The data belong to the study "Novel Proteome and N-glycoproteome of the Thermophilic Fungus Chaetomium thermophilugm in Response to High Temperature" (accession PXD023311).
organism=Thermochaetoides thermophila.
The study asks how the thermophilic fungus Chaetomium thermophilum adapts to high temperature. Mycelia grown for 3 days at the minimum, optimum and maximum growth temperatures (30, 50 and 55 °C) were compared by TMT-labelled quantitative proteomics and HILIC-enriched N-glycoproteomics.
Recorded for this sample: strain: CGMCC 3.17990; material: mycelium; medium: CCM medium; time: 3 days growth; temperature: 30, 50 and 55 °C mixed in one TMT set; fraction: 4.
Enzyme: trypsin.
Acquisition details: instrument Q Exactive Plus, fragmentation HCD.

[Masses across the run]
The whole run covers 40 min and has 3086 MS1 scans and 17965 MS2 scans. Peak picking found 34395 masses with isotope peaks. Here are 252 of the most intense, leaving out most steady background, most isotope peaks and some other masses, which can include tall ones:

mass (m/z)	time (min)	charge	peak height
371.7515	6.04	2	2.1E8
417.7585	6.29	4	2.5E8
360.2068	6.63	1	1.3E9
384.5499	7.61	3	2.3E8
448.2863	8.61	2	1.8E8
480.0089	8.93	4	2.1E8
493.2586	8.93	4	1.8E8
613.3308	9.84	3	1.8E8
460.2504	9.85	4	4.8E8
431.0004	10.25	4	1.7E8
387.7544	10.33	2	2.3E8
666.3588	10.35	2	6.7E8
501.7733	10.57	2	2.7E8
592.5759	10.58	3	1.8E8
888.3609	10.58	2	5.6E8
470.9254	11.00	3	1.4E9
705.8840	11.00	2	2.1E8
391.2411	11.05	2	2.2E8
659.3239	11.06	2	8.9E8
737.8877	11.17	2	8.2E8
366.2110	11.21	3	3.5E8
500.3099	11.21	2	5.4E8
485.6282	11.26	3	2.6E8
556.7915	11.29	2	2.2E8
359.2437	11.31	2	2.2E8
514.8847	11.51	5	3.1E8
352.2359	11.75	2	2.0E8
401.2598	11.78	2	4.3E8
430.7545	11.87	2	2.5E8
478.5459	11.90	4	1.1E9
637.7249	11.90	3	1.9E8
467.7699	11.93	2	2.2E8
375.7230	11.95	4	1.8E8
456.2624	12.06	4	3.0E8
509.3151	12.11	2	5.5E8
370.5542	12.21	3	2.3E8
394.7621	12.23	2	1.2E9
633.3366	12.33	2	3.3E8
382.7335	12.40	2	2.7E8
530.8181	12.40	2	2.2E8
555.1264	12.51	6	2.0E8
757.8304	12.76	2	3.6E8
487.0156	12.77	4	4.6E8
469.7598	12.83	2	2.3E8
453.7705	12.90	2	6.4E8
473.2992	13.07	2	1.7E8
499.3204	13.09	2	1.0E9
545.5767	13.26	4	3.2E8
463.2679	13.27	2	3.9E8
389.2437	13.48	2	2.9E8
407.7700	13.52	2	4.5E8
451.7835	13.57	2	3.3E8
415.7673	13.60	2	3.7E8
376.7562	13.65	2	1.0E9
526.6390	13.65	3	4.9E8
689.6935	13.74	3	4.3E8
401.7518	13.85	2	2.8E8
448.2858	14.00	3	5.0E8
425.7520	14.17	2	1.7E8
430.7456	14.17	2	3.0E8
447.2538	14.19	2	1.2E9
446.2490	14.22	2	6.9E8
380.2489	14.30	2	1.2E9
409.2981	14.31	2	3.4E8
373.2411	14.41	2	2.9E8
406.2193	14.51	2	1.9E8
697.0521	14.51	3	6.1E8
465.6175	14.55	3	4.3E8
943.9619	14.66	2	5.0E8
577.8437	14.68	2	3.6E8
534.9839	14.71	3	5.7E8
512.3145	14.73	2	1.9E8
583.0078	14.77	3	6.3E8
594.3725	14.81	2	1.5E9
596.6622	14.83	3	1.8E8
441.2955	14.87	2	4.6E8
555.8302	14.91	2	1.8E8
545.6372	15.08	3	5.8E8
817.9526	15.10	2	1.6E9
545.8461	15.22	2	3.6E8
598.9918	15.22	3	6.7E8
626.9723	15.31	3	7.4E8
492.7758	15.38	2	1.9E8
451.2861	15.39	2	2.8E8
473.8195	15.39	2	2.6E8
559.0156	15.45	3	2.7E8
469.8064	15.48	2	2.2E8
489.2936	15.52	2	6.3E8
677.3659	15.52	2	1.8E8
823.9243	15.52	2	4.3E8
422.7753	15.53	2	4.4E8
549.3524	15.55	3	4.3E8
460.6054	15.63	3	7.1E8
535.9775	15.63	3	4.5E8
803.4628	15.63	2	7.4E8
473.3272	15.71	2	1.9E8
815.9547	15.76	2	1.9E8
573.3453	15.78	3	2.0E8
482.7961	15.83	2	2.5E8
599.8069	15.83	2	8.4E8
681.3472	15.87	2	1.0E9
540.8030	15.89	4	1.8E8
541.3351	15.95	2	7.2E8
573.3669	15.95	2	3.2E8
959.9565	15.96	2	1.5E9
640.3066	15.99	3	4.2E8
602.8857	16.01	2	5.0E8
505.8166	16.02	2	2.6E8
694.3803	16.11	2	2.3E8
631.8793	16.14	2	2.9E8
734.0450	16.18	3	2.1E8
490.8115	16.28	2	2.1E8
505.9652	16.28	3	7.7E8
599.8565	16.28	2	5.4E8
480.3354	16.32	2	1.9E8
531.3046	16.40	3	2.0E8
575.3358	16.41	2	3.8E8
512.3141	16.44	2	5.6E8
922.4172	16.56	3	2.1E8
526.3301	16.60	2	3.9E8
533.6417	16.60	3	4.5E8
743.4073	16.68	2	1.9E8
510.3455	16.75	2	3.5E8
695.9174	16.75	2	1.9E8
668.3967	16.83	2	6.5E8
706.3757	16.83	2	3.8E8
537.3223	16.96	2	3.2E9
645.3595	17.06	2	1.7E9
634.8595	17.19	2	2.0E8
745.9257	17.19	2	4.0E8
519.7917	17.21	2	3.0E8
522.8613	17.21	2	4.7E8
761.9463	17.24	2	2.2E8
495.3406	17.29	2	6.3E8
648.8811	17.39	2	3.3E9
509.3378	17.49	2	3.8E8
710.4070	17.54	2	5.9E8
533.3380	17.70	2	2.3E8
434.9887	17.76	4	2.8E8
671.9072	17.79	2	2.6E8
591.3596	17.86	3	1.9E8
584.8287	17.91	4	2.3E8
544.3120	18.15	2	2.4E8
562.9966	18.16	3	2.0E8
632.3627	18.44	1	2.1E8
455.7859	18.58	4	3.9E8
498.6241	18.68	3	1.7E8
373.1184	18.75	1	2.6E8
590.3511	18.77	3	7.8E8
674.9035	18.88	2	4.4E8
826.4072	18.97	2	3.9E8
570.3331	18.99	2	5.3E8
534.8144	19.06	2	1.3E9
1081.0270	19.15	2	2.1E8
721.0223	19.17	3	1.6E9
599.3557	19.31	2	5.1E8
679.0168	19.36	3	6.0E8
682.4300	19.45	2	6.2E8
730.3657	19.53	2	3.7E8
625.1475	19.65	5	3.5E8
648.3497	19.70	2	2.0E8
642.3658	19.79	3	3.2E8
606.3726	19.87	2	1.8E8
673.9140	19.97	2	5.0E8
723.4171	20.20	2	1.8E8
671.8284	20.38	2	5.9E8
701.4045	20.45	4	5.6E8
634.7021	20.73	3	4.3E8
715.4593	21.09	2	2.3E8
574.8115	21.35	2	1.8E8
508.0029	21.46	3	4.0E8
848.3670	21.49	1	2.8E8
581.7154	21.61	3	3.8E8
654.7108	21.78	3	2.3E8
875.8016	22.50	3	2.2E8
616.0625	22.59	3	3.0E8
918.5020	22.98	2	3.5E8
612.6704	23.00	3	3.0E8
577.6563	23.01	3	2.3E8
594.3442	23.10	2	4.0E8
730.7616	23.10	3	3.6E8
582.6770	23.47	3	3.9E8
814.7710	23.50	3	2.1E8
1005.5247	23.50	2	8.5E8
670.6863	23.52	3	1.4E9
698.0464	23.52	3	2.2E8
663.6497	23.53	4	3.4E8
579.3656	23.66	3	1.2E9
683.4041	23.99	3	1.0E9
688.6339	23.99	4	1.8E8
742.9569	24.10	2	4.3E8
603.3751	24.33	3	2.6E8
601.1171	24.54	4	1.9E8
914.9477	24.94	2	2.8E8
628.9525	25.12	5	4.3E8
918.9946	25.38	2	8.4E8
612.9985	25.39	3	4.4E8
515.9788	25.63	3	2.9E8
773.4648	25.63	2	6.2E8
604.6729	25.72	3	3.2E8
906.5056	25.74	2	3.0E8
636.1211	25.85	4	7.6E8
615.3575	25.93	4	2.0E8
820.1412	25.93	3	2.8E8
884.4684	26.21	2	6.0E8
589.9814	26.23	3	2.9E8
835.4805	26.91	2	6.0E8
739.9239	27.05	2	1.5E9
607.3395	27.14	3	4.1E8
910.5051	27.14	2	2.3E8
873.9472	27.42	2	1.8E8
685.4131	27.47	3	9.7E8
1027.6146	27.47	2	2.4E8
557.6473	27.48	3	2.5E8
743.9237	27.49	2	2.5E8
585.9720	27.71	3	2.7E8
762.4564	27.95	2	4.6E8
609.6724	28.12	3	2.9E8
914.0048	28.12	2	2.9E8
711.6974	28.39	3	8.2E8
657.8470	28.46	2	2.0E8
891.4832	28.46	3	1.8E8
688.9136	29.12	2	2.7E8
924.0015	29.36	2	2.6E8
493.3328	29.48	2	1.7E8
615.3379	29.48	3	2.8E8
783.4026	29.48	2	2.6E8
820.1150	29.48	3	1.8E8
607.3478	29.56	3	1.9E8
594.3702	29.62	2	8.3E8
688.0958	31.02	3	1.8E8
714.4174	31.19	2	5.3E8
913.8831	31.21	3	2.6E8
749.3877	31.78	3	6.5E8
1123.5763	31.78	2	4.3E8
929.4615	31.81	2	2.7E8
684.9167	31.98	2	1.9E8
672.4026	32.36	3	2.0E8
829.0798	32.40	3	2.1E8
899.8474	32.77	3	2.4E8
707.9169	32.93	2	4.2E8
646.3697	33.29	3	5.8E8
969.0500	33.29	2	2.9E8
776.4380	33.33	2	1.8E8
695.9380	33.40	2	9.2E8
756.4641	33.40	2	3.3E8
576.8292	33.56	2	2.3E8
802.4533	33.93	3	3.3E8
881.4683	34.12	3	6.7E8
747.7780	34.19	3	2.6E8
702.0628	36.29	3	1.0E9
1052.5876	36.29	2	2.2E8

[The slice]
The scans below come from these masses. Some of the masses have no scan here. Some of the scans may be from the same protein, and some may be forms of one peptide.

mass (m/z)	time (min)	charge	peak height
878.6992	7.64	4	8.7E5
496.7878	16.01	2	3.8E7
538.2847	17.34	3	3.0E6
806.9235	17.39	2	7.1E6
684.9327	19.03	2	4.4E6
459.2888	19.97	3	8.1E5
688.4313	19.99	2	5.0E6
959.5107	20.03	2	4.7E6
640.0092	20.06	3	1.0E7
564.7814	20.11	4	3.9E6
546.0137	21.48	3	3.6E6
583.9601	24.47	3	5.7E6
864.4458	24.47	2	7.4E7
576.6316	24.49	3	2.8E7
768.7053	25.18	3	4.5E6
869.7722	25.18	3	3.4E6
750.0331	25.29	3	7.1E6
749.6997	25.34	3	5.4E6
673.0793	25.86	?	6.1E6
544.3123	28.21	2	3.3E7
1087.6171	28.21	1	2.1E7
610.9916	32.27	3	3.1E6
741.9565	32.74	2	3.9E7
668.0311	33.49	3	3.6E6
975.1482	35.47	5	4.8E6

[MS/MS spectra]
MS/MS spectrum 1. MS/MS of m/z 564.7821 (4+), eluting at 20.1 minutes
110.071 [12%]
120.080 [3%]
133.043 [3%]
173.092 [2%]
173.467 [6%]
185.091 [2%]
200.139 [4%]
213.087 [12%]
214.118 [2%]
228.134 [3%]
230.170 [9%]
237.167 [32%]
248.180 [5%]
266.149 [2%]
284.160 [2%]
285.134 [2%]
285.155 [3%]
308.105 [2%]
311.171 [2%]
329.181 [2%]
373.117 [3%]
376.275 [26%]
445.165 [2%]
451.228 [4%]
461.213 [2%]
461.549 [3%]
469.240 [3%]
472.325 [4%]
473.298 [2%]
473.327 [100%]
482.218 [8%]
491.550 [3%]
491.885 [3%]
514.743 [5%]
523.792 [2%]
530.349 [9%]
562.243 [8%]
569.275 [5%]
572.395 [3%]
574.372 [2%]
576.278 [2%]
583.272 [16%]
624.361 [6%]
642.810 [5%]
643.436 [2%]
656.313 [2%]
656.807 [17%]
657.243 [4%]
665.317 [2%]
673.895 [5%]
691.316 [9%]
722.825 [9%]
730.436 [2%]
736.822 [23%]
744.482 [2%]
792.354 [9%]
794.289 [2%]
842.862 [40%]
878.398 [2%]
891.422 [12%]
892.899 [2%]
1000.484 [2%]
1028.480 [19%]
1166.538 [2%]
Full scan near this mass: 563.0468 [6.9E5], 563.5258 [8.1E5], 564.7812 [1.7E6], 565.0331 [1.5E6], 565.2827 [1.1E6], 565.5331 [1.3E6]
Annotation:
473.327  y2
842.862  b11^2
237.167  y2^2
376.275  y1
736.822  b9^2
1028.480  b6
656.807  b8^2
583.272  b7^2
110.071  H immonium
891.422  b5
213.087  int(PD)
230.170  intact tag
792.354  b4
562.243  b11^3
514.743  b6^2
120.080  F immonium
373.117  int(C[Carbamidomethyl]PD)
133.043  C(cam) immonium
572.395  y3
491.885  b9^3 M+1
491.550  b9^3
308.105  int(FC[Carbamidomethyl])
1000.484  a6
285.134  int(HF)
576.278  b2
185.091  int(PD-28)
445.165  int(HFC[Carbamidomethyl])
Leading candidate: [TMT6plex]-WC[Carbamidomethyl]SEVHHFC[Carbamidomethyl]PDVPK[TMT6plex]
How sure: confident

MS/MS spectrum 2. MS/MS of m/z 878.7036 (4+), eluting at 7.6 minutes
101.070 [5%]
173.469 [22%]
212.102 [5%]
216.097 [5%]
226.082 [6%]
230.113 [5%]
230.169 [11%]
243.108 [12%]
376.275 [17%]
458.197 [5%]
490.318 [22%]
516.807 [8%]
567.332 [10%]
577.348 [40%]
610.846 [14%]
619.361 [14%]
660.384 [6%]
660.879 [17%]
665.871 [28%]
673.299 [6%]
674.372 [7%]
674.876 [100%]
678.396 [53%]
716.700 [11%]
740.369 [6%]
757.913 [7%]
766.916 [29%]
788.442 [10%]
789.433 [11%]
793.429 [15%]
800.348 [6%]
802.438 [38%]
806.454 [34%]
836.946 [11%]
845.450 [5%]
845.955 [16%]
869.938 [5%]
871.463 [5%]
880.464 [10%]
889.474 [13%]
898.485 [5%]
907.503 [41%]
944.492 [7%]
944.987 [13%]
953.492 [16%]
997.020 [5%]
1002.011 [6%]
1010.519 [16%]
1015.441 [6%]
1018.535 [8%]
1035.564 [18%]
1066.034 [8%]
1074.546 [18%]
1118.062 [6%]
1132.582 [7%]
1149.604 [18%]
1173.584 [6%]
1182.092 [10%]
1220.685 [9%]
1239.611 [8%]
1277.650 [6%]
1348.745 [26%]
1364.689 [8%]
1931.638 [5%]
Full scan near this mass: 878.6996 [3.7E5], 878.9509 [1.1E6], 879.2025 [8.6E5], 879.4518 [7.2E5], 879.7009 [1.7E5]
Annotation:
674.876  b8^2
678.396  y4
907.503  y6
577.348  y3
802.438  b11^2
806.454  y5
766.916  b10^2
665.871  b8-18^2
1348.745  b8
490.318  y2
1149.604  y8
1074.546  b16^2
1035.564  y7
376.275  y1
845.955  b12^2
1010.519  b15^2
953.492  b14^2
793.429  b11-18^2
610.846  b7^2
944.987  b14-17^2
889.474  b13^2
243.108  int(QN)
230.169  intact tag
789.433  y5-17
836.946  b12-18^2
567.332  b6^2
880.464  b13-18^2
1182.092  b18^2
788.442  y5-18
1220.685  b7
1364.689  y10
516.807  b5^2
1066.034  b16-17^2
1018.535  y7-17
1132.582  y8-17
944.492  b14-18^2
757.913  b10-18^2
1002.011  b15-17^2
1118.062  b17^2
1173.584  b18-17^2
660.384  y4-18
1277.650  y9
230.113  int(TQ)
216.097  int(SQ)
101.070  Q immonium
212.102  int(TQ-18)
458.197  int(SQNQ)
Leading candidate: [TMT6plex]-K[TMT6plex]SETQTSQPSASSQNQSQNQTQTSNK[TMT6plex]
How sure: confident

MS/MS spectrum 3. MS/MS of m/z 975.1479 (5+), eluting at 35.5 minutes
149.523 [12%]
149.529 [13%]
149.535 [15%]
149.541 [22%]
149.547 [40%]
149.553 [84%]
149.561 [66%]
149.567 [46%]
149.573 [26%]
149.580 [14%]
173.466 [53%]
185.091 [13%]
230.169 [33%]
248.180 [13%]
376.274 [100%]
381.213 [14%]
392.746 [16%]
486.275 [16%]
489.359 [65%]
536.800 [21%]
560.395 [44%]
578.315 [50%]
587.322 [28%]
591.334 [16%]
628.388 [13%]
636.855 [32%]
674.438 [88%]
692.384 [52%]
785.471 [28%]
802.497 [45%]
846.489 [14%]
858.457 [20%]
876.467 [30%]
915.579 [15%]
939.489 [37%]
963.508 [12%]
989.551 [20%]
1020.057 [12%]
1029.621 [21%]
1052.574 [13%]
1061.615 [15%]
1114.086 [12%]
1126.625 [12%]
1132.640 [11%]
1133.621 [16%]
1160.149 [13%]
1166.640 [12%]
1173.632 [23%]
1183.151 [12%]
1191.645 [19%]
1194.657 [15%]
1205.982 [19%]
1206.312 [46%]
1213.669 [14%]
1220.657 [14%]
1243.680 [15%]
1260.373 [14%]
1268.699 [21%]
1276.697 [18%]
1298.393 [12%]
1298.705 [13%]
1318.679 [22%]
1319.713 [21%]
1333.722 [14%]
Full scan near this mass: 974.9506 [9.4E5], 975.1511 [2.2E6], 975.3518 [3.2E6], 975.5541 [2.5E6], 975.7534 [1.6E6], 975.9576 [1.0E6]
Annotation: no ion series assigned
Leading candidate: unassigned

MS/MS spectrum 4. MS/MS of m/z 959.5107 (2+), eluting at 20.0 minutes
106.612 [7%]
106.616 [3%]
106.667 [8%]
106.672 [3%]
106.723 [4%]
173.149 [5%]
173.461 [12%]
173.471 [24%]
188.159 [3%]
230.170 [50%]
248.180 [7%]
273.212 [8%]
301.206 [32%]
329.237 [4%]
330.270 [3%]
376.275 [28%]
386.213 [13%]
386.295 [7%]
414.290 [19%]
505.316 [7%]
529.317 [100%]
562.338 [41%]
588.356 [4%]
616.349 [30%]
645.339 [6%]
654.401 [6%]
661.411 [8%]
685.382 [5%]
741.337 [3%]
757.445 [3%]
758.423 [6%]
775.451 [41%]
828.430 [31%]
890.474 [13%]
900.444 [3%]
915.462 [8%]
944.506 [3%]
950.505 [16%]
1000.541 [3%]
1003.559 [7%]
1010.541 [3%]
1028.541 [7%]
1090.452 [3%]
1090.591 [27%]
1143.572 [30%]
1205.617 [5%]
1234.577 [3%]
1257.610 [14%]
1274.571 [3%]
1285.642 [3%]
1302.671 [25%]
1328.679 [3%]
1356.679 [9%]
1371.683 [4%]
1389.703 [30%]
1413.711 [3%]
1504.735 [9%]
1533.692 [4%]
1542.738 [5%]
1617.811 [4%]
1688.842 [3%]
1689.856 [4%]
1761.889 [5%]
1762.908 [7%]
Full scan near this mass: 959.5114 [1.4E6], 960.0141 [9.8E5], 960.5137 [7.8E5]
Annotation:
529.317  b3
230.170  intact tag
775.451  y5
562.338  y3
301.206  b1
828.430  b6
616.349  b4
1143.572  b9
1389.703  y11
376.275  y1
1090.591  y8
1302.671  y10
414.290  b2
950.505  parent-18^2
1257.610  b10
890.474  y6
1356.679  b11
1504.735  y12
661.411  y4
273.212  a1
915.462  b7
386.295  a2
505.316  y2
1003.559  y7
1028.541  b8
758.423  y5-17
1205.617  y9
1542.738  b13
588.356  a4
1617.811  y13
1371.683  y11-18
1285.642  y10-17
1010.541  b8-18
1413.711  b12
757.445  y5-18
1328.679  a11
Leading candidate: [TMT6plex]-AIDSPDSLDNVGEK[TMT6plex]
How sure: confident

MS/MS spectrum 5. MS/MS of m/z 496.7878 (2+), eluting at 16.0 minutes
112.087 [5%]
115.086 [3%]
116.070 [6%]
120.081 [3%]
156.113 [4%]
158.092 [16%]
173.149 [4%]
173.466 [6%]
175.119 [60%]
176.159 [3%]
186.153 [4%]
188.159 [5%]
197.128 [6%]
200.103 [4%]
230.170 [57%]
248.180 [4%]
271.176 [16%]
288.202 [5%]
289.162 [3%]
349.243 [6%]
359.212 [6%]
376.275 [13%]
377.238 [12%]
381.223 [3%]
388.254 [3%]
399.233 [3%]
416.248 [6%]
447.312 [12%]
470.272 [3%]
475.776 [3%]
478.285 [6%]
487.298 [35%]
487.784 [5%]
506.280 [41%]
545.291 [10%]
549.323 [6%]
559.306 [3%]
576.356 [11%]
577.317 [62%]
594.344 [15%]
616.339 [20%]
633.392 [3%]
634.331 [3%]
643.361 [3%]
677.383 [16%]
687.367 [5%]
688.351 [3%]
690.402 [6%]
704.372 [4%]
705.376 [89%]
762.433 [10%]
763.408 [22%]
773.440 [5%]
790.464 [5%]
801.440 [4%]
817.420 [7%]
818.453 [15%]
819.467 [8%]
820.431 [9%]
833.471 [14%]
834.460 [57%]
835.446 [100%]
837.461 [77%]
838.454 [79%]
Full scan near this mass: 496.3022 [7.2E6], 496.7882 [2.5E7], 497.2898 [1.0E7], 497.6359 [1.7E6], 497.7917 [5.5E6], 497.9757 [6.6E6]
Annotation:
705.376  b5
175.119  y1
230.170  intact tag
506.280  b2
487.298  y5
616.339  y6
158.092  y1-17
677.383  a5
271.176  y2-17
818.453  b6
377.238  b1
545.291  b3-18
349.243  a1
478.285  a2
790.464  a6
112.087  R-17 immonium
288.202  y2
487.784  parent-18^2
687.367  b5-18
200.103  int(GAA)
470.272  y5-17
120.081  F immonium
Leading candidate: [TMT6plex]-FEGAAIR
How sure: tentative
Alternative assignments: [TMT6plex]-FEAGAIR [doubtful]
Two adjacent residues could be the other way round.

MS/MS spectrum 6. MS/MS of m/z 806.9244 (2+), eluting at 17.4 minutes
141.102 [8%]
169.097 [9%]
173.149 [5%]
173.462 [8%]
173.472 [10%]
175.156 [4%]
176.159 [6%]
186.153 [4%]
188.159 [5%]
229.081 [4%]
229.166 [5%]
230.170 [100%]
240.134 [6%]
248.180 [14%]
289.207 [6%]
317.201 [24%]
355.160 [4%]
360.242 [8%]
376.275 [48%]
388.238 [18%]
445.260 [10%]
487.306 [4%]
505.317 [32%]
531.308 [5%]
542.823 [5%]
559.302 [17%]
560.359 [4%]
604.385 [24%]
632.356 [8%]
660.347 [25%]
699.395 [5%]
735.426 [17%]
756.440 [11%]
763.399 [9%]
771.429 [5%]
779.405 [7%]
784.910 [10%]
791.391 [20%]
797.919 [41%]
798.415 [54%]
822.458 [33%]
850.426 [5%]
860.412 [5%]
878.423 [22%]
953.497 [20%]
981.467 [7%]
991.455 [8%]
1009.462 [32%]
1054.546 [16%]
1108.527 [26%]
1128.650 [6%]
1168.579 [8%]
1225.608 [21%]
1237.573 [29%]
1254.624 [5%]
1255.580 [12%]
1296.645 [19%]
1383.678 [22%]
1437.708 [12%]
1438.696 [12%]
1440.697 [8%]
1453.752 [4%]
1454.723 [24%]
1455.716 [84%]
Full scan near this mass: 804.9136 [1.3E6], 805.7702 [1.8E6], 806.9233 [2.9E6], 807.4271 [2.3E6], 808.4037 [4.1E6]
Annotation:
230.170  intact tag
798.415  parent-17^2
376.275  y1
797.919  parent-18^2
822.458  y5
505.317  y2
1009.462  b8
1237.573  b10
1108.527  b9
660.347  b5
604.385  y3
317.201  b1
878.423  b7
1225.608  y9
791.391  b6
953.497  y6
1296.645  y10
388.238  b2
559.302  b4
735.426  y4
1054.546  y7
445.260  b3
763.399  a6
632.356  a5
360.242  a2
1168.579  y8
991.455  b8-18
981.467  a8
289.207  a1
860.412  b7-18
850.426  a7
531.308  a4
487.306  y2-18
Leading candidate: [TMT6plex]-SAGNTMSMVEK[TMT6plex]
How sure: confident

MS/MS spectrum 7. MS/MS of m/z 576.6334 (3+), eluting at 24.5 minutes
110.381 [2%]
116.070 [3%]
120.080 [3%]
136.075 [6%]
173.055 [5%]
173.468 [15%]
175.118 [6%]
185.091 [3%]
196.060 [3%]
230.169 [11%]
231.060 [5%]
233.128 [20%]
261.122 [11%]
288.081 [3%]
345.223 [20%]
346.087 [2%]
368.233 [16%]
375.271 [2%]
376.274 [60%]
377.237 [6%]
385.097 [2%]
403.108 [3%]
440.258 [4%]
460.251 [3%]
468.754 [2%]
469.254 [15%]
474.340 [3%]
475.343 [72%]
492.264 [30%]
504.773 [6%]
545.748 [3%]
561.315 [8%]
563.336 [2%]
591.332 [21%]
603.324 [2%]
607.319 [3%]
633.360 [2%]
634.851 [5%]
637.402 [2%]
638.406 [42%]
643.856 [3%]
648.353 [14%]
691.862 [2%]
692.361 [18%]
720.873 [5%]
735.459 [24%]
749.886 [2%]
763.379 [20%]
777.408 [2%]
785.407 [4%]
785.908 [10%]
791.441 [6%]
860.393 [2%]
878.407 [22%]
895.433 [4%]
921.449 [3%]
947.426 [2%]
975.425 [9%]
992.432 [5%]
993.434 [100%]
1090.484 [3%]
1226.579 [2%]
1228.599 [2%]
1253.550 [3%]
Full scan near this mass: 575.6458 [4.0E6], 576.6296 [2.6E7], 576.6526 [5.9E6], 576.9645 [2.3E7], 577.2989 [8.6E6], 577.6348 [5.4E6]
Annotation:
993.434  b7
475.343  y2
376.274  y1
638.406  y3
492.264  b2
735.459  y4
878.407  b6
591.332  b3
763.379  b5
233.128  int(PY-28)
368.233  y4^2
648.353  b4
230.169  intact tag
261.122  int(PY)
975.425  b7-18
136.075  Y immonium
377.237  b1
231.060  int(DD)
173.055  int(GD)
1253.550  b9
288.081  int(GDD)
1090.484  b8
403.108  int(GDDD)
120.080  F immonium
346.087  int(DDD)
563.336  a3
860.393  b6-18
Leading candidate: [TMT6plex]-FDVGDDDPYVK[TMT6plex]
How sure: confident

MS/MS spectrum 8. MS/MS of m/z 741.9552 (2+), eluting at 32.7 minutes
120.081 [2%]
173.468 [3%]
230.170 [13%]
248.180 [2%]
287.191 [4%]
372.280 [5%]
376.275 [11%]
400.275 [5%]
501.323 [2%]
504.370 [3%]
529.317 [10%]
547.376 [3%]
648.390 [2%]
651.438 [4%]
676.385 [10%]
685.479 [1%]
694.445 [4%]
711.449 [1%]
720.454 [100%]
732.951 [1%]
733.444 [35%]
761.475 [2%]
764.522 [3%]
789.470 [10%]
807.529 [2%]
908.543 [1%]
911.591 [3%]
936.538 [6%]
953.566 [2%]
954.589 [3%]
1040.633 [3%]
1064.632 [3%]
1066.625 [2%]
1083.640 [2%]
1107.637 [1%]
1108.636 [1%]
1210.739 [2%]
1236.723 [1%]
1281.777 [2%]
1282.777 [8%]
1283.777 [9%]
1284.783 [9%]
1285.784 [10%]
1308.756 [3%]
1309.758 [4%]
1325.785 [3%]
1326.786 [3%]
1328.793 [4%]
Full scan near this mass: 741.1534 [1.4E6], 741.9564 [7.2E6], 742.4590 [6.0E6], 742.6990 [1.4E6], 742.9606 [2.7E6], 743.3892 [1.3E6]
Annotation: no ion series assigned
Leading candidate: no confident match

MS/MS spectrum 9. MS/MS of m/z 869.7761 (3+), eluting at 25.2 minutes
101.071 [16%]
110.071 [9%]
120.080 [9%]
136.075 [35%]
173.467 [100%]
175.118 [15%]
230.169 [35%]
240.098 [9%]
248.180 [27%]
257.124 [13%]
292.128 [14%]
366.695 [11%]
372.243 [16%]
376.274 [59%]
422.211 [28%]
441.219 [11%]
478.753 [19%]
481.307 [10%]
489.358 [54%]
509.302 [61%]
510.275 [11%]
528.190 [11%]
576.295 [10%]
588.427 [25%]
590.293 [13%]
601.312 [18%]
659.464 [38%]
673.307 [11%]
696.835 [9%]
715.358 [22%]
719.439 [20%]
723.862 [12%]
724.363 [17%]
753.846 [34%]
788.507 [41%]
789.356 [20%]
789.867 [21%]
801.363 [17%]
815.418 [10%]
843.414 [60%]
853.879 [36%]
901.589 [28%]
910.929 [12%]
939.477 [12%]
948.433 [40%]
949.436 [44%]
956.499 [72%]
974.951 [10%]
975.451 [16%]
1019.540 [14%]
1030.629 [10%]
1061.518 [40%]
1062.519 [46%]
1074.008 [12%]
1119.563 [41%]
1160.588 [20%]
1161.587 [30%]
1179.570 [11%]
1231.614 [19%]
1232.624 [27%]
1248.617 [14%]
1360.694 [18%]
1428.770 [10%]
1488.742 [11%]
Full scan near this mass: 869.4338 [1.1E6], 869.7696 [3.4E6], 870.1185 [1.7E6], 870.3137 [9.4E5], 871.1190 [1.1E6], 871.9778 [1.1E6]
Annotation:
509.302  b3
843.414  y13-18^2
376.274  y1
489.358  y2
788.507  y5
659.464  y4
853.879  b14^2
230.169  intact tag
753.846  b12^2
901.589  y6
588.427  y3
719.439  b5
789.356  b13^2
101.071  Q immonium
372.243  b2
975.451  b16^2 M+1
1019.540  b8
590.293  b9^2
528.190  int(PDDAE)
510.275  b8^2
1179.570  b9
1030.629  y7
974.951  b16^2
1428.770  y11
481.307  a3
110.071  H immonium
Leading candidate: [TMT6plex]-AAHPLGQDC[Carbamidomethyl]PDDAELEAVLK[TMT6plex]
How sure: fairly confident

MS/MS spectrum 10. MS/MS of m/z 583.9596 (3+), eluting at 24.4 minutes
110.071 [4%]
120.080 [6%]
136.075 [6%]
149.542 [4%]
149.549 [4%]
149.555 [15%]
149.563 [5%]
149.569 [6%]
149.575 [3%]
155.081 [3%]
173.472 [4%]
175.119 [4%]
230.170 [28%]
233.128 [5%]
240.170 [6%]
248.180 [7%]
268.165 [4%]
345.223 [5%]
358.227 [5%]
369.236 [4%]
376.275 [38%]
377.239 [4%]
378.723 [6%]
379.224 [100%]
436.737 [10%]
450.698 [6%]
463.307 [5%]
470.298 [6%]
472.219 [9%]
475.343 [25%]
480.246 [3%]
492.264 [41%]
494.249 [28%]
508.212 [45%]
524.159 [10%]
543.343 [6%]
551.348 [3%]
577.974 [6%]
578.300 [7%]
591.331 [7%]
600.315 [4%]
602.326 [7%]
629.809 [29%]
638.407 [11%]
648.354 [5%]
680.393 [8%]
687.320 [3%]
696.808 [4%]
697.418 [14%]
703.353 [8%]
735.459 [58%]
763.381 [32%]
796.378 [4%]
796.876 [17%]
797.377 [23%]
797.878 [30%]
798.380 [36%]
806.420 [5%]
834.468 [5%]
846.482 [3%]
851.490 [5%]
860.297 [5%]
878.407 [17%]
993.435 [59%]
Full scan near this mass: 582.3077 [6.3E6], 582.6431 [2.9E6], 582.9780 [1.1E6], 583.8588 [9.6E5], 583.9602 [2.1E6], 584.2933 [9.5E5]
Against scan 7, the neutral mass is about 21.98 Da heavier. Shared peaks include that scan's b3, b4, b5, b6, y1, y2, y3 and y4.
Annotation:
735.459  y4
492.264  b2
376.275  y1
763.381  b5
629.809  y9^2
230.170  intact tag
494.249  y6^2
475.343  y2
878.407  b6
638.407  y3
436.737  y5^2
591.331  b3
120.080  F immonium
136.075  Y immonium
648.354  b4
377.239  b1
687.320  y10^2
Leading candidate: [TMT6plex]-FDVGDDDPYVK[TMT6plex] + a sodium ion in place of a proton (+21.982 Da) (site open)
How sure: fairly confident

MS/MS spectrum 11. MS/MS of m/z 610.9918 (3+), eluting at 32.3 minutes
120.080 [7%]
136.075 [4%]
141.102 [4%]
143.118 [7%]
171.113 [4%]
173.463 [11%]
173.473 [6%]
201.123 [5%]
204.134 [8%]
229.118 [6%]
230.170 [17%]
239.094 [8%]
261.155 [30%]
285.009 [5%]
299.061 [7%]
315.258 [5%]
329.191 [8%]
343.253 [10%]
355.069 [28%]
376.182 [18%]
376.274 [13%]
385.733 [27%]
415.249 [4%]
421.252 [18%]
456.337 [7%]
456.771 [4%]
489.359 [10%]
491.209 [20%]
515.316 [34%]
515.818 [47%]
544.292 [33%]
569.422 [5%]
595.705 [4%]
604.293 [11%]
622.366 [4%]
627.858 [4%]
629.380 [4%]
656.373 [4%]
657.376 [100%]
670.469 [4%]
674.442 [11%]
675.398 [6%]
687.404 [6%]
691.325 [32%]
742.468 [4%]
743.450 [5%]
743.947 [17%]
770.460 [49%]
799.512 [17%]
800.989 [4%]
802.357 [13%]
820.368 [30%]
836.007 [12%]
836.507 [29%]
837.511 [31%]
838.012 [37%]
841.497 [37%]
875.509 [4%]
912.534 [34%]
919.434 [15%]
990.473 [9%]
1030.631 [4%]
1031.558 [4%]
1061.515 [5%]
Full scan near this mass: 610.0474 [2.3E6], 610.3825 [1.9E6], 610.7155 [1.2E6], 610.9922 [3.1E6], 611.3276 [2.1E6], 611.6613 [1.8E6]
Annotation: no ion series assigned
Leading candidate: unidentified

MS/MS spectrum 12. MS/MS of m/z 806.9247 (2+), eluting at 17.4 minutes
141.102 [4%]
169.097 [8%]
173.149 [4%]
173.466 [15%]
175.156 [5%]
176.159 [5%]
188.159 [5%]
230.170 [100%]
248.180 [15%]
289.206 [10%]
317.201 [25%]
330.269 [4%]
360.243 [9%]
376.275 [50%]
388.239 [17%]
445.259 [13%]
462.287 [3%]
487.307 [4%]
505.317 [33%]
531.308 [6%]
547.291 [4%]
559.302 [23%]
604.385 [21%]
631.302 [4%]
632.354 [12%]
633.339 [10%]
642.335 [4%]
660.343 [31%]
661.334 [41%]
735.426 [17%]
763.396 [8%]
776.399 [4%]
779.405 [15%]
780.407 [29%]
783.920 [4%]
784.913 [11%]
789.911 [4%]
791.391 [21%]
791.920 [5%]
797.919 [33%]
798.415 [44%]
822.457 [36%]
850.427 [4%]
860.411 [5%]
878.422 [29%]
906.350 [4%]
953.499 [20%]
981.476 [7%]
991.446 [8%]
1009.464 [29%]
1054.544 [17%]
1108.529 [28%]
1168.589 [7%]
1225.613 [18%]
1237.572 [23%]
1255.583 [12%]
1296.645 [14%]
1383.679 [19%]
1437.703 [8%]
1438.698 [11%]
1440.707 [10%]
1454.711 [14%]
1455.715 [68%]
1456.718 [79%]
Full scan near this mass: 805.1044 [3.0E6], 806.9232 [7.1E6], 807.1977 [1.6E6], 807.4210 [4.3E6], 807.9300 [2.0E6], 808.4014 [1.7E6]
Same precursor as scan 6 and at about the same time. The peaks in common include scan 6's y3, y4, y5, y6, y7, y8, y9 and y10.
Annotation:
230.170  intact tag
376.275  y1
798.415  parent-17^2
822.457  y5
505.317  y2
797.919  parent-18^2
660.343  b5
1009.464  b8
878.422  b7
1108.529  b9
317.201  b1
559.302  b4
1237.572  b10
791.391  b6
604.385  y3
953.499  y6
1225.613  y9
735.426  y4
388.239  b2
1054.544  y7
1296.645  y10
445.259  b3
632.354  a5
289.206  a1
360.243  a2
763.396  a6
991.446  b8-18
1168.589  y8
531.308  a4
860.411  b7-18
850.427  a7
487.307  y2-18
642.335  b5-18
Leading candidate: [TMT6plex]-SAGNTMSMVEK[TMT6plex]
How sure: confident

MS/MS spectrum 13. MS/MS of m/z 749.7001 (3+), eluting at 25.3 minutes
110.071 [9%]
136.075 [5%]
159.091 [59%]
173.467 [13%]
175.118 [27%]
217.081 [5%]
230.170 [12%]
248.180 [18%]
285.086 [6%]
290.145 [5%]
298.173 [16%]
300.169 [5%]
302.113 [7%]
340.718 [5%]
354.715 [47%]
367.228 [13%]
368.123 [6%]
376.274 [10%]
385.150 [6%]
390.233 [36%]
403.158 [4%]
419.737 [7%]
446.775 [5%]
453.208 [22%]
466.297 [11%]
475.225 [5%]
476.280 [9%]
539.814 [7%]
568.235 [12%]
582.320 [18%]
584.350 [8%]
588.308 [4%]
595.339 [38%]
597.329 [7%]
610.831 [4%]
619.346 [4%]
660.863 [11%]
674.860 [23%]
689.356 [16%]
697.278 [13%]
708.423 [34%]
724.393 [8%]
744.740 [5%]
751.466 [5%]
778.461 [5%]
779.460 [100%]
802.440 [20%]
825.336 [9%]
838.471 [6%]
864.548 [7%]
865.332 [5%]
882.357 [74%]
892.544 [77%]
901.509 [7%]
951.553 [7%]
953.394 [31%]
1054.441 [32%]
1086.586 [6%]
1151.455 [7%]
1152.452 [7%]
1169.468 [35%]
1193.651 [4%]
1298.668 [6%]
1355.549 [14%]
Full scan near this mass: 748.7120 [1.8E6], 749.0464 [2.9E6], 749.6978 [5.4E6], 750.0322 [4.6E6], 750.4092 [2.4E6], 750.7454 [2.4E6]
Annotation:
779.460  b5
892.544  b6
882.357  y7
159.091  W immonium
354.715  b4^2
595.339  b3
390.233  b5^2
1169.468  y10
708.423  b4
1054.441  y9
953.394  y8
175.118  y1
453.208  y3
298.173  b3^2
1355.549  y11
697.278  y5
367.228  b1
568.235  y4
230.170  intact tag
466.297  b2
825.336  y6
110.071  H immonium
864.548  a6
539.814  b7^2
597.329  b8^2
1152.452  y10-17
1151.455  y10-18
302.113  int(WD)
385.150  int(WDT-18)
751.466  a5
217.081  int(DT)
290.145  y2
865.332  y7-17
446.775  b6^2
136.075  Y immonium
300.169  int(LW)
403.158  int(WDT)
1193.651  b8
Leading candidate: [TMT6plex]-HVELALWDTAGQEDYDR
How sure: confident

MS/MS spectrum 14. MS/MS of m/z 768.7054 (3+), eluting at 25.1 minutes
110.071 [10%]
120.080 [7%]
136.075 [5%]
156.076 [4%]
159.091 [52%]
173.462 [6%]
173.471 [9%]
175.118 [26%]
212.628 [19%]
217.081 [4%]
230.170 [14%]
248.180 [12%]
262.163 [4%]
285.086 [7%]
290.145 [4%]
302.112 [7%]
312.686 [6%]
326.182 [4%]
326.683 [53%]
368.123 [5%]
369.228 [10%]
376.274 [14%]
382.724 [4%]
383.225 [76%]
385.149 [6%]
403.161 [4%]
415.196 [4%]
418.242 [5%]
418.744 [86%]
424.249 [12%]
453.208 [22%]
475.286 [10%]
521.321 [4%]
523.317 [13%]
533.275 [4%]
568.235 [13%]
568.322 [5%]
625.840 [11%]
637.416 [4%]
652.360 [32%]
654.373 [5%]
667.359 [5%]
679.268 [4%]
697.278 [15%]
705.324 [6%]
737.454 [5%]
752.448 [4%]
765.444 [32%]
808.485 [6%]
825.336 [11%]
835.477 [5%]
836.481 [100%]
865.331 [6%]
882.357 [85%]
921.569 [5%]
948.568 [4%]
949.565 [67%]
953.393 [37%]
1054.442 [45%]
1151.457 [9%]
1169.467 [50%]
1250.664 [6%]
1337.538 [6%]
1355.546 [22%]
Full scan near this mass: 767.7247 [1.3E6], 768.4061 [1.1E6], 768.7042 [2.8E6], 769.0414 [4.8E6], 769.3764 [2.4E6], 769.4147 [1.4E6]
Compared with scan 13, the neutral mass is about 57.02 Da heavier. Recurring here: scan 13's y4, y5, y6, y7, y8, y9, y10 and y11. Moved by the same mass, divided by the ion's charge: scan 13's b1 to 424.249, b2 to 523.317, b3 to 652.360, b3^2 to 326.683, b4 to 765.444.
Annotation:
836.481  b5
418.744  b5^2
882.357  y7
383.225  b4^2
949.565  b6
326.683  b3^2
159.091  W immonium
1169.467  y10
1054.442  y9
953.393  y8
765.444  b4
652.360  b3
175.118  y1
1355.546  y11
453.208  y3
212.628  b1^2
697.278  y5
230.170  intact tag
568.235  y4
523.317  b2
424.249  b1
825.336  y6
625.840  b8^2
110.071  H immonium
475.286  b6^2
1151.457  y10-18
302.112  int(WD)
865.331  y7-17
808.485  a5
1250.664  b8
385.149  int(WDT-18)
1337.538  y11-18
568.322  b7^2
921.569  a6
737.454  a4
667.359  b9-18^2
136.075  Y immonium
290.145  y2
679.268  y5-18
217.081  int(DT)
415.196  int(LWD)
403.161  int(WDT)
262.163  b2^2
Leading candidate: [TMT6plex]-H[Carbamidomethyl]VELALWDTAGQEDYDR
How sure: fairly confident

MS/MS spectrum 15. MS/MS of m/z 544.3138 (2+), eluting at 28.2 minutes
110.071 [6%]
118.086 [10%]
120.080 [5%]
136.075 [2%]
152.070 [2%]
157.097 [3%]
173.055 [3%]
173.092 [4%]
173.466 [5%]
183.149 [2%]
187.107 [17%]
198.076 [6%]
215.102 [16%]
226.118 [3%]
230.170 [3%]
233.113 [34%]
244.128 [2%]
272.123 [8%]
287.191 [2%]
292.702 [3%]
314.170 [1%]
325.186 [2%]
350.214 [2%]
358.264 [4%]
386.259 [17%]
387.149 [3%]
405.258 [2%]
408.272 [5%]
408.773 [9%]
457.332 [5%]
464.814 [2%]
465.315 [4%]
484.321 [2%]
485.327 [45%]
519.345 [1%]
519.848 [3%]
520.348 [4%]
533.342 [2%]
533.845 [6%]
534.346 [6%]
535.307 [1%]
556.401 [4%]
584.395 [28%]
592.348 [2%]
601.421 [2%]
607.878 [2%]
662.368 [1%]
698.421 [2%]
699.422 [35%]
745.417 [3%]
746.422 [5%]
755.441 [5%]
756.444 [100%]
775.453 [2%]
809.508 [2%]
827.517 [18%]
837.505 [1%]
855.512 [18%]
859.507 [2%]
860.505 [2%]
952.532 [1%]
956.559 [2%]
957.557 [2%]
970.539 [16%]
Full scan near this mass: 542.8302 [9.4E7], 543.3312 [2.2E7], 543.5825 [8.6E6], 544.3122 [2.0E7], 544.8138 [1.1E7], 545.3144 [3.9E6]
Annotation:
756.444  b6
485.327  b3
699.422  b5
233.113  y2
584.395  b4
855.512  b7
827.517  a7
386.259  b2
970.539  b8
215.102  y2-18
118.086  y1
272.123  int(VDG)
457.332  a3
358.264  a2
556.401  a4
387.149  int(DGVD)
157.097  int(GV)
230.170  intact tag
173.055  int(DG)
287.191  b1
837.505  b7-18
952.532  b8-18
314.170  y3-18
535.307  parent-18^2
Leading candidate: [TMT6plex]-GVVVDGVDV
How sure: confident

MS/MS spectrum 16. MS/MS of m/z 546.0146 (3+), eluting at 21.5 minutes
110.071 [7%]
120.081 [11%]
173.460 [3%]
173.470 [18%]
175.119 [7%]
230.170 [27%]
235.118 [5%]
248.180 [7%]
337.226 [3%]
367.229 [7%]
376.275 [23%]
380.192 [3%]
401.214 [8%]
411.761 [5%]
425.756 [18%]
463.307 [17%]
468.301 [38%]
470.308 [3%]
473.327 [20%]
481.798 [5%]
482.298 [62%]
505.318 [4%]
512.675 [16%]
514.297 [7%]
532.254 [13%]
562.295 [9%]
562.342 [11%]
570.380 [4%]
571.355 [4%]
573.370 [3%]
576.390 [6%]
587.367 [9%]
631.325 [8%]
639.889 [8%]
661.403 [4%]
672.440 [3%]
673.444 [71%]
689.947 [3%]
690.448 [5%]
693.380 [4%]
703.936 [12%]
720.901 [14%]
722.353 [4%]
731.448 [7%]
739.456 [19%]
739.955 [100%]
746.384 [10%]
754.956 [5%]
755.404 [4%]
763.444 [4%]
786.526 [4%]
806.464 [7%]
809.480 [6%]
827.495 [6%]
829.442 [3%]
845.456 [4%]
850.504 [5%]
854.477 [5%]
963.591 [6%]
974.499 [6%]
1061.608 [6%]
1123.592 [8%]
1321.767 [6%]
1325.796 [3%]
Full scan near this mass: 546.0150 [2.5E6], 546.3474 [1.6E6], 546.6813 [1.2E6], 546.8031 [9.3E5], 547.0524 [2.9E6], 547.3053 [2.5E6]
Annotation: no ion series assigned
Leading candidate: not identified
Several fragments fit a peptide of similar m/z: [TMT6plex]-HFLTVPHPPGQLVMPER, 4+, precursor 546.80. Ions: y1 175.119, y3 401.214, b2 514.297, y4 532.254, y5 631.325, b5 827.495, b7 1061.608, y10 1123.592

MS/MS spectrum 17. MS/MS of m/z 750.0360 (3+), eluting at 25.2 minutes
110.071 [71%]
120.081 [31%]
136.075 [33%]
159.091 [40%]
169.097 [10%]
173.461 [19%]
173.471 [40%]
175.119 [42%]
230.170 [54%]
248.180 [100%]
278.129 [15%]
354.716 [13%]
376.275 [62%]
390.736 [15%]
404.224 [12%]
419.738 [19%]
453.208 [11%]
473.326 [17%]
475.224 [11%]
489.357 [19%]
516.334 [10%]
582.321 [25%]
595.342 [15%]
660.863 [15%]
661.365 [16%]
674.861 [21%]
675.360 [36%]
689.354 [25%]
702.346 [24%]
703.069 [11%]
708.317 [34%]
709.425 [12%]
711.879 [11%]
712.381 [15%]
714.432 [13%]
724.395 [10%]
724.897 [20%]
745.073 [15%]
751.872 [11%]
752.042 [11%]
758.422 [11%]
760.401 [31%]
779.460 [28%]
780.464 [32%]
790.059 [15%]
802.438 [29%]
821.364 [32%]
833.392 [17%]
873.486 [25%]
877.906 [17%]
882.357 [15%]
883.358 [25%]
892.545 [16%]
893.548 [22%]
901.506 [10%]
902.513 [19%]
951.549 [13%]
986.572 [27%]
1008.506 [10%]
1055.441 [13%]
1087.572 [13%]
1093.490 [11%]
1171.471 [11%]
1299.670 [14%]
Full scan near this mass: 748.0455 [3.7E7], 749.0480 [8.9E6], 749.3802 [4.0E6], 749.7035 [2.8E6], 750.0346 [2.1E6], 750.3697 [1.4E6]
Annotation:
110.071  H immonium
230.170  intact tag
175.119  y1
159.091  W immonium
136.075  Y immonium
780.464  b5 M+1
779.460  b5
883.358  y7 M+1
893.548  b6 M+1
892.545  b6
712.381  b11^2 M+1
882.357  y7
595.342  b3
354.716  b4^2
453.208  y3
711.879  b11^2
Leading candidate: [TMT6plex]-HVELALWDTAGQEDYDR picked at isotope +1
How sure: leaning

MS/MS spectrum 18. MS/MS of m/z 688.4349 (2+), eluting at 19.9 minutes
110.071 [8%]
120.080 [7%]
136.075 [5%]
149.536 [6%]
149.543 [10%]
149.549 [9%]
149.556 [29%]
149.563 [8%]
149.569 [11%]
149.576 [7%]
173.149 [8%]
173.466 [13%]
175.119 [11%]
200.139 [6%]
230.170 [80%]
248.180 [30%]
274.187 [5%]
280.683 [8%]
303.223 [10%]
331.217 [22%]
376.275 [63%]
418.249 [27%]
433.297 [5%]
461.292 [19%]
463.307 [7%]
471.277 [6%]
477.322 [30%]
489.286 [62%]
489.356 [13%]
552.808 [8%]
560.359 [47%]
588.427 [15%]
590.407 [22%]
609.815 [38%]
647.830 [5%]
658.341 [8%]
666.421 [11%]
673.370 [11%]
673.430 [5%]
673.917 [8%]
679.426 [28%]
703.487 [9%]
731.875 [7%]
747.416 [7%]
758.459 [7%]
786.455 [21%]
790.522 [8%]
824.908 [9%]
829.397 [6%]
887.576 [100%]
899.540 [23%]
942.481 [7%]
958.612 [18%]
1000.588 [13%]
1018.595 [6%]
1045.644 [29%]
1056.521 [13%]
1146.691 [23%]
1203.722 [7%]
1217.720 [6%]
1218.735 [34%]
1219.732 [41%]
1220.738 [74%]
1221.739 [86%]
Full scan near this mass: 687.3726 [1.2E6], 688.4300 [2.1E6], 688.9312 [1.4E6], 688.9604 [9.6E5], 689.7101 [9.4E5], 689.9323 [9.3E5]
Annotation:
887.576  y6
230.170  intact tag
376.275  y1
489.286  b3
477.322  y2
1045.644  y8
679.426  parent-18^2
418.249  b2
899.540  b7
331.217  b1
590.407  y3
786.455  b6
461.292  a3
958.612  y7
1000.588  b8
673.370  b5
303.223  a1
703.487  y4
790.522  y5
758.459  a6
471.277  b3-18
Leading candidate: [TMT6plex]-TSAPSLLTK[TMT6plex]
How sure: fairly confident

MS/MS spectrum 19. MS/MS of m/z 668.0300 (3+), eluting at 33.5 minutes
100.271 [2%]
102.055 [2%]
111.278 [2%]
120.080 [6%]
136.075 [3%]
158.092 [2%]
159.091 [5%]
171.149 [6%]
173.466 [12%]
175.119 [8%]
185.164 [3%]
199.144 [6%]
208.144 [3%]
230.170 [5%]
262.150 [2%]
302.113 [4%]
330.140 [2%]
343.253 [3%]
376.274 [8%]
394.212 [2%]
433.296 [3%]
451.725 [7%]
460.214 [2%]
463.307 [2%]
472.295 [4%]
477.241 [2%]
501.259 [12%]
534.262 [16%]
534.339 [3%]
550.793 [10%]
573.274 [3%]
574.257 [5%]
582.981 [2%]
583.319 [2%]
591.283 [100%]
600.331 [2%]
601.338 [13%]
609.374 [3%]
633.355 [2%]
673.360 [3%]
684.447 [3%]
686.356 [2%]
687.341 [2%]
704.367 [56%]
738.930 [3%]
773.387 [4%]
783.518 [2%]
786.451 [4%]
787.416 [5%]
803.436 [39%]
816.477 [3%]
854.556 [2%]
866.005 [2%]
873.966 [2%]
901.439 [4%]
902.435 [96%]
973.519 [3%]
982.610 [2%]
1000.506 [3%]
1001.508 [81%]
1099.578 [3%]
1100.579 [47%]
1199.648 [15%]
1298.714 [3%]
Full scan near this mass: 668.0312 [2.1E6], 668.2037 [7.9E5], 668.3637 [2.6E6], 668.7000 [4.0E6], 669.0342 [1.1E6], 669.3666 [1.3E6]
Annotation:
591.283  y6
902.435  b5
1001.508  b6
704.367  y7
1100.579  b7
803.436  y8
534.262  y5
1199.648  b8
601.338  b3
175.119  y1
171.149  int(VV-28)
199.144  int(VV)
787.416  b4
230.170  intact tag
574.257  y6-17
159.091  W immonium
302.113  int(WD)
472.295  b2
573.274  y6-18
1298.714  b9
973.519  a6
343.253  b1
460.214  y4-17
477.241  y4
262.150  y2
687.341  y7-17
102.055  E immonium
158.092  y1-17
686.356  y7-18
330.140  int(GGNT)
Leading candidate: [TMT6plex]-LEEWDVVVVLGGNTSR
How sure: confident

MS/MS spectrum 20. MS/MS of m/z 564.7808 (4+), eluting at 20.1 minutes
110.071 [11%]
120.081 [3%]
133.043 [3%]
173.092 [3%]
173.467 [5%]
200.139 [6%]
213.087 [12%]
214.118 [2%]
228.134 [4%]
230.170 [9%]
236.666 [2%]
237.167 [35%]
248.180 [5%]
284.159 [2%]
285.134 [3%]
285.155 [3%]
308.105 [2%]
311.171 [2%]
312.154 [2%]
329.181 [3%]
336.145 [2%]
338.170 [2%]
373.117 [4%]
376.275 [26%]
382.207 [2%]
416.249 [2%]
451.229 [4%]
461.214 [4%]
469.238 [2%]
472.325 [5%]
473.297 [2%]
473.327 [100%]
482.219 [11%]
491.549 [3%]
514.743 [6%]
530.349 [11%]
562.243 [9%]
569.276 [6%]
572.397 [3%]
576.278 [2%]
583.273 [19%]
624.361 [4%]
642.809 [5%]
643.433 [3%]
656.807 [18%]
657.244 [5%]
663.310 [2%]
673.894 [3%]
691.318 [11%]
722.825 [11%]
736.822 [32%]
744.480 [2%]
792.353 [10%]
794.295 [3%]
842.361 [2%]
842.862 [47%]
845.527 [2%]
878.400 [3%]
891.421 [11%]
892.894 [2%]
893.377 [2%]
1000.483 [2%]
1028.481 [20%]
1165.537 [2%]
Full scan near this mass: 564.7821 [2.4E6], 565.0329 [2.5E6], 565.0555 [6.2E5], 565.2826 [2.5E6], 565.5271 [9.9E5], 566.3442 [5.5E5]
Same precursor as scan 1 and at about the same time. Shared peaks include scan 1's b9^2, b9^3, b11^2, b11^3, y1, y2, y2^2 and y3.
Annotation:
473.327  y2
842.862  b11^2
237.167  y2^2
736.822  b9^2
376.275  y1
1028.481  b6
583.273  b7^2
656.807  b8^2
213.087  int(PD)
891.421  b5
110.071  H immonium
792.353  b4
230.170  intact tag
562.243  b11^3
514.743  b6^2
373.117  int(C[Carbamidomethyl]PD)
120.081  F immonium
491.549  b9^3
133.043  C(cam) immonium
572.397  y3
285.134  int(HF)
1000.483  a6
308.105  int(FC[Carbamidomethyl])
1165.537  b7
416.249  b1
663.310  b3
576.278  b2
312.154  int(PDV)
Leading candidate: [TMT6plex]-WC[Carbamidomethyl]SEVHHFC[Carbamidomethyl]PDVPK[TMT6plex]
How sure: confident

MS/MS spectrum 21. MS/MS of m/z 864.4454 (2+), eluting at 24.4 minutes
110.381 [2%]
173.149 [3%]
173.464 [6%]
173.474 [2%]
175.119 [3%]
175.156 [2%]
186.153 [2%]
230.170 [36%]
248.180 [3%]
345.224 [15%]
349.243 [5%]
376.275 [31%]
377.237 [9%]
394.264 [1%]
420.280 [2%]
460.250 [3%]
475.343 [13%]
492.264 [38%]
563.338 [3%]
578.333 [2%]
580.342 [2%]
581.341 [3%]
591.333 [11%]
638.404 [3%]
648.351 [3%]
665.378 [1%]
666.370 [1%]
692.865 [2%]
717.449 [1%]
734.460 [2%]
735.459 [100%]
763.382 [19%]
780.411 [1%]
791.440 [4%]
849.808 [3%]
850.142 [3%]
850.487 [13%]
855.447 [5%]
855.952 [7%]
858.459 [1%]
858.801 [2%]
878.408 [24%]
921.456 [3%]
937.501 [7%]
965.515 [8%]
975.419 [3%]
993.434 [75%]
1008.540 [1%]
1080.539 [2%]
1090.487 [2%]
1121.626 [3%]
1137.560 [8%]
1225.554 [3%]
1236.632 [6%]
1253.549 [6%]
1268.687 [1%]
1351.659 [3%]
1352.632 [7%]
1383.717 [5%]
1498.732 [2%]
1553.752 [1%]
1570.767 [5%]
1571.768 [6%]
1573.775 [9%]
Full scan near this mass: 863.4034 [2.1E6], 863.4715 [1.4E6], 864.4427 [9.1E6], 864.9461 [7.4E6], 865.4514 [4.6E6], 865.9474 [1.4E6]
The same neutral mass as scan 7, at another charge and at about the same time. The peaks in common include that scan's b6, b7, b8, b9, y1, y2, y3 and y4.
Annotation:
735.459  y4
993.434  b7
492.264  b2
230.170  intact tag
376.275  y1
878.408  b6
763.382  b5
475.343  y2
850.487  y5
591.333  b3
377.237  b1
1137.560  y8
965.515  y6
855.952  parent-18^2 M+1
1253.549  b9
1236.632  y9
349.243  a1
855.447  parent-18^2
975.419  b7-18
1351.659  y10
563.338  a3
638.404  y3
1225.554  a9
648.351  b4
1080.539  y7
1090.487  b8
717.449  y4-18
Leading candidate: [TMT6plex]-FDVGDDDPYVK[TMT6plex]
How sure: confident

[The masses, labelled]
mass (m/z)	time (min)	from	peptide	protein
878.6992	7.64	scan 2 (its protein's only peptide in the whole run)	[TMT6plex]-K[TMT6plex]SETQTSQPSASSQNQSQNQTQTSNK[TMT6plex]	Uncharacterized protein (G0S1F0) (rests on one peptide)
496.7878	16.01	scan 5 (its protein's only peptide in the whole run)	[TMT6plex]-FEGAAIR (uncertain)	Bms1-type G domain-containing protein (G0S445), if the peptide is right (rests on one peptide)
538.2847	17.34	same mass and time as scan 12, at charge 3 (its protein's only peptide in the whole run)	[TMT6plex]-SAGNTMSMVEK[TMT6plex]	Small ribosomal subunit protein uS10m (G0S4E2) (rests on one peptide)
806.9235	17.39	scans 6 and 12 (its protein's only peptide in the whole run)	[TMT6plex]-SAGNTMSMVEK[TMT6plex]	Small ribosomal subunit protein uS10m (G0S4E2) (rests on one peptide)
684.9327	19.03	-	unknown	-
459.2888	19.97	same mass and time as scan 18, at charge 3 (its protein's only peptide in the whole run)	[TMT6plex]-TSAPSLLTK[TMT6plex]	Uncharacterized protein (G0S0K3) (rests on one peptide)
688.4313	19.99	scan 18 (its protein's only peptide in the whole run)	[TMT6plex]-TSAPSLLTK[TMT6plex]	Uncharacterized protein (G0S0K3) (rests on one peptide)
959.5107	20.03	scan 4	[TMT6plex]-AIDSPDSLDNVGEK[TMT6plex]	GTP-binding protein rho1-like protein (G0S1H8)
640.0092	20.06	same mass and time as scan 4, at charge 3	[TMT6plex]-AIDSPDSLDNVGEK[TMT6plex]	GTP-binding protein rho1-like protein (G0S1H8)
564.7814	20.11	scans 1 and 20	[TMT6plex]-WC[Carbamidomethyl]SEVHHFC[Carbamidomethyl]PDVPK[TMT6plex]	GTP-binding protein rho1-like protein (G0S1H8)
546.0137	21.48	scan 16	unknown	-
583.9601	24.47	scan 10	[TMT6plex]-FDVGDDDPYVK[TMT6plex] plus a sodium ion in place of a proton (+21.982 Da), site not determined	DJ-1/PfpI domain-containing protein (G0S5K2)
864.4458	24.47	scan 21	[TMT6plex]-FDVGDDDPYVK[TMT6plex]	DJ-1/PfpI domain-containing protein (G0S5K2)
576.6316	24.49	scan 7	[TMT6plex]-FDVGDDDPYVK[TMT6plex]	DJ-1/PfpI domain-containing protein (G0S5K2)
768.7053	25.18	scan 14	[TMT6plex]-H[Carbamidomethyl]VELALWDTAGQEDYDR	GTP-binding protein rho1-like protein (G0S1H8)
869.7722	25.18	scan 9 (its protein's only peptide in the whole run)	[TMT6plex]-AAHPLGQDC[Carbamidomethyl]PDDAELEAVLK[TMT6plex]	RBR-type E3 ubiquitin transferase (G0RZY2) (rests on one peptide)
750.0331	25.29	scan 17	[TMT6plex]-HVELALWDTAGQEDYDR picked at isotope +1 (uncertain)	GTP-binding protein rho1-like protein (G0S1H8), if the peptide is right
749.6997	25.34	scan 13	[TMT6plex]-HVELALWDTAGQEDYDR	GTP-binding protein rho1-like protein (G0S1H8)
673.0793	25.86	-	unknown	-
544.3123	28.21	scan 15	[TMT6plex]-GVVVDGVDV	DJ-1/PfpI domain-containing protein (G0S5K2)
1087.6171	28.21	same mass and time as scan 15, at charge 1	[TMT6plex]-GVVVDGVDV	DJ-1/PfpI domain-containing protein (G0S5K2)
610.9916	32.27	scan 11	unknown	-
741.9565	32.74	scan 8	unknown	-
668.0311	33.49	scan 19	[TMT6plex]-LEEWDVVVVLGGNTSR	DJ-1/PfpI domain-containing protein (G0S5K2)
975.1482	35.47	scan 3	unknown	-

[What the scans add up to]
- Scans 1, 4, 13, 14 and 20: 3 peptides of GTP-binding protein rho1-like protein (CTHT_0013650, G0S1H8, Chaetomium thermophilum). These scans cover residues 53-69 and 86-113 of its 194 residues. Scan 17 may belong here too.
- Scans 7, 10, 15, 19 and 21: 3 peptides of DJ-1/PfpI domain-containing protein (CTHT_0033250, G0S5K2, Chaetomium thermophilum). These scans cover residues 82-97, 189-199 and 281-289 of its 289 residues.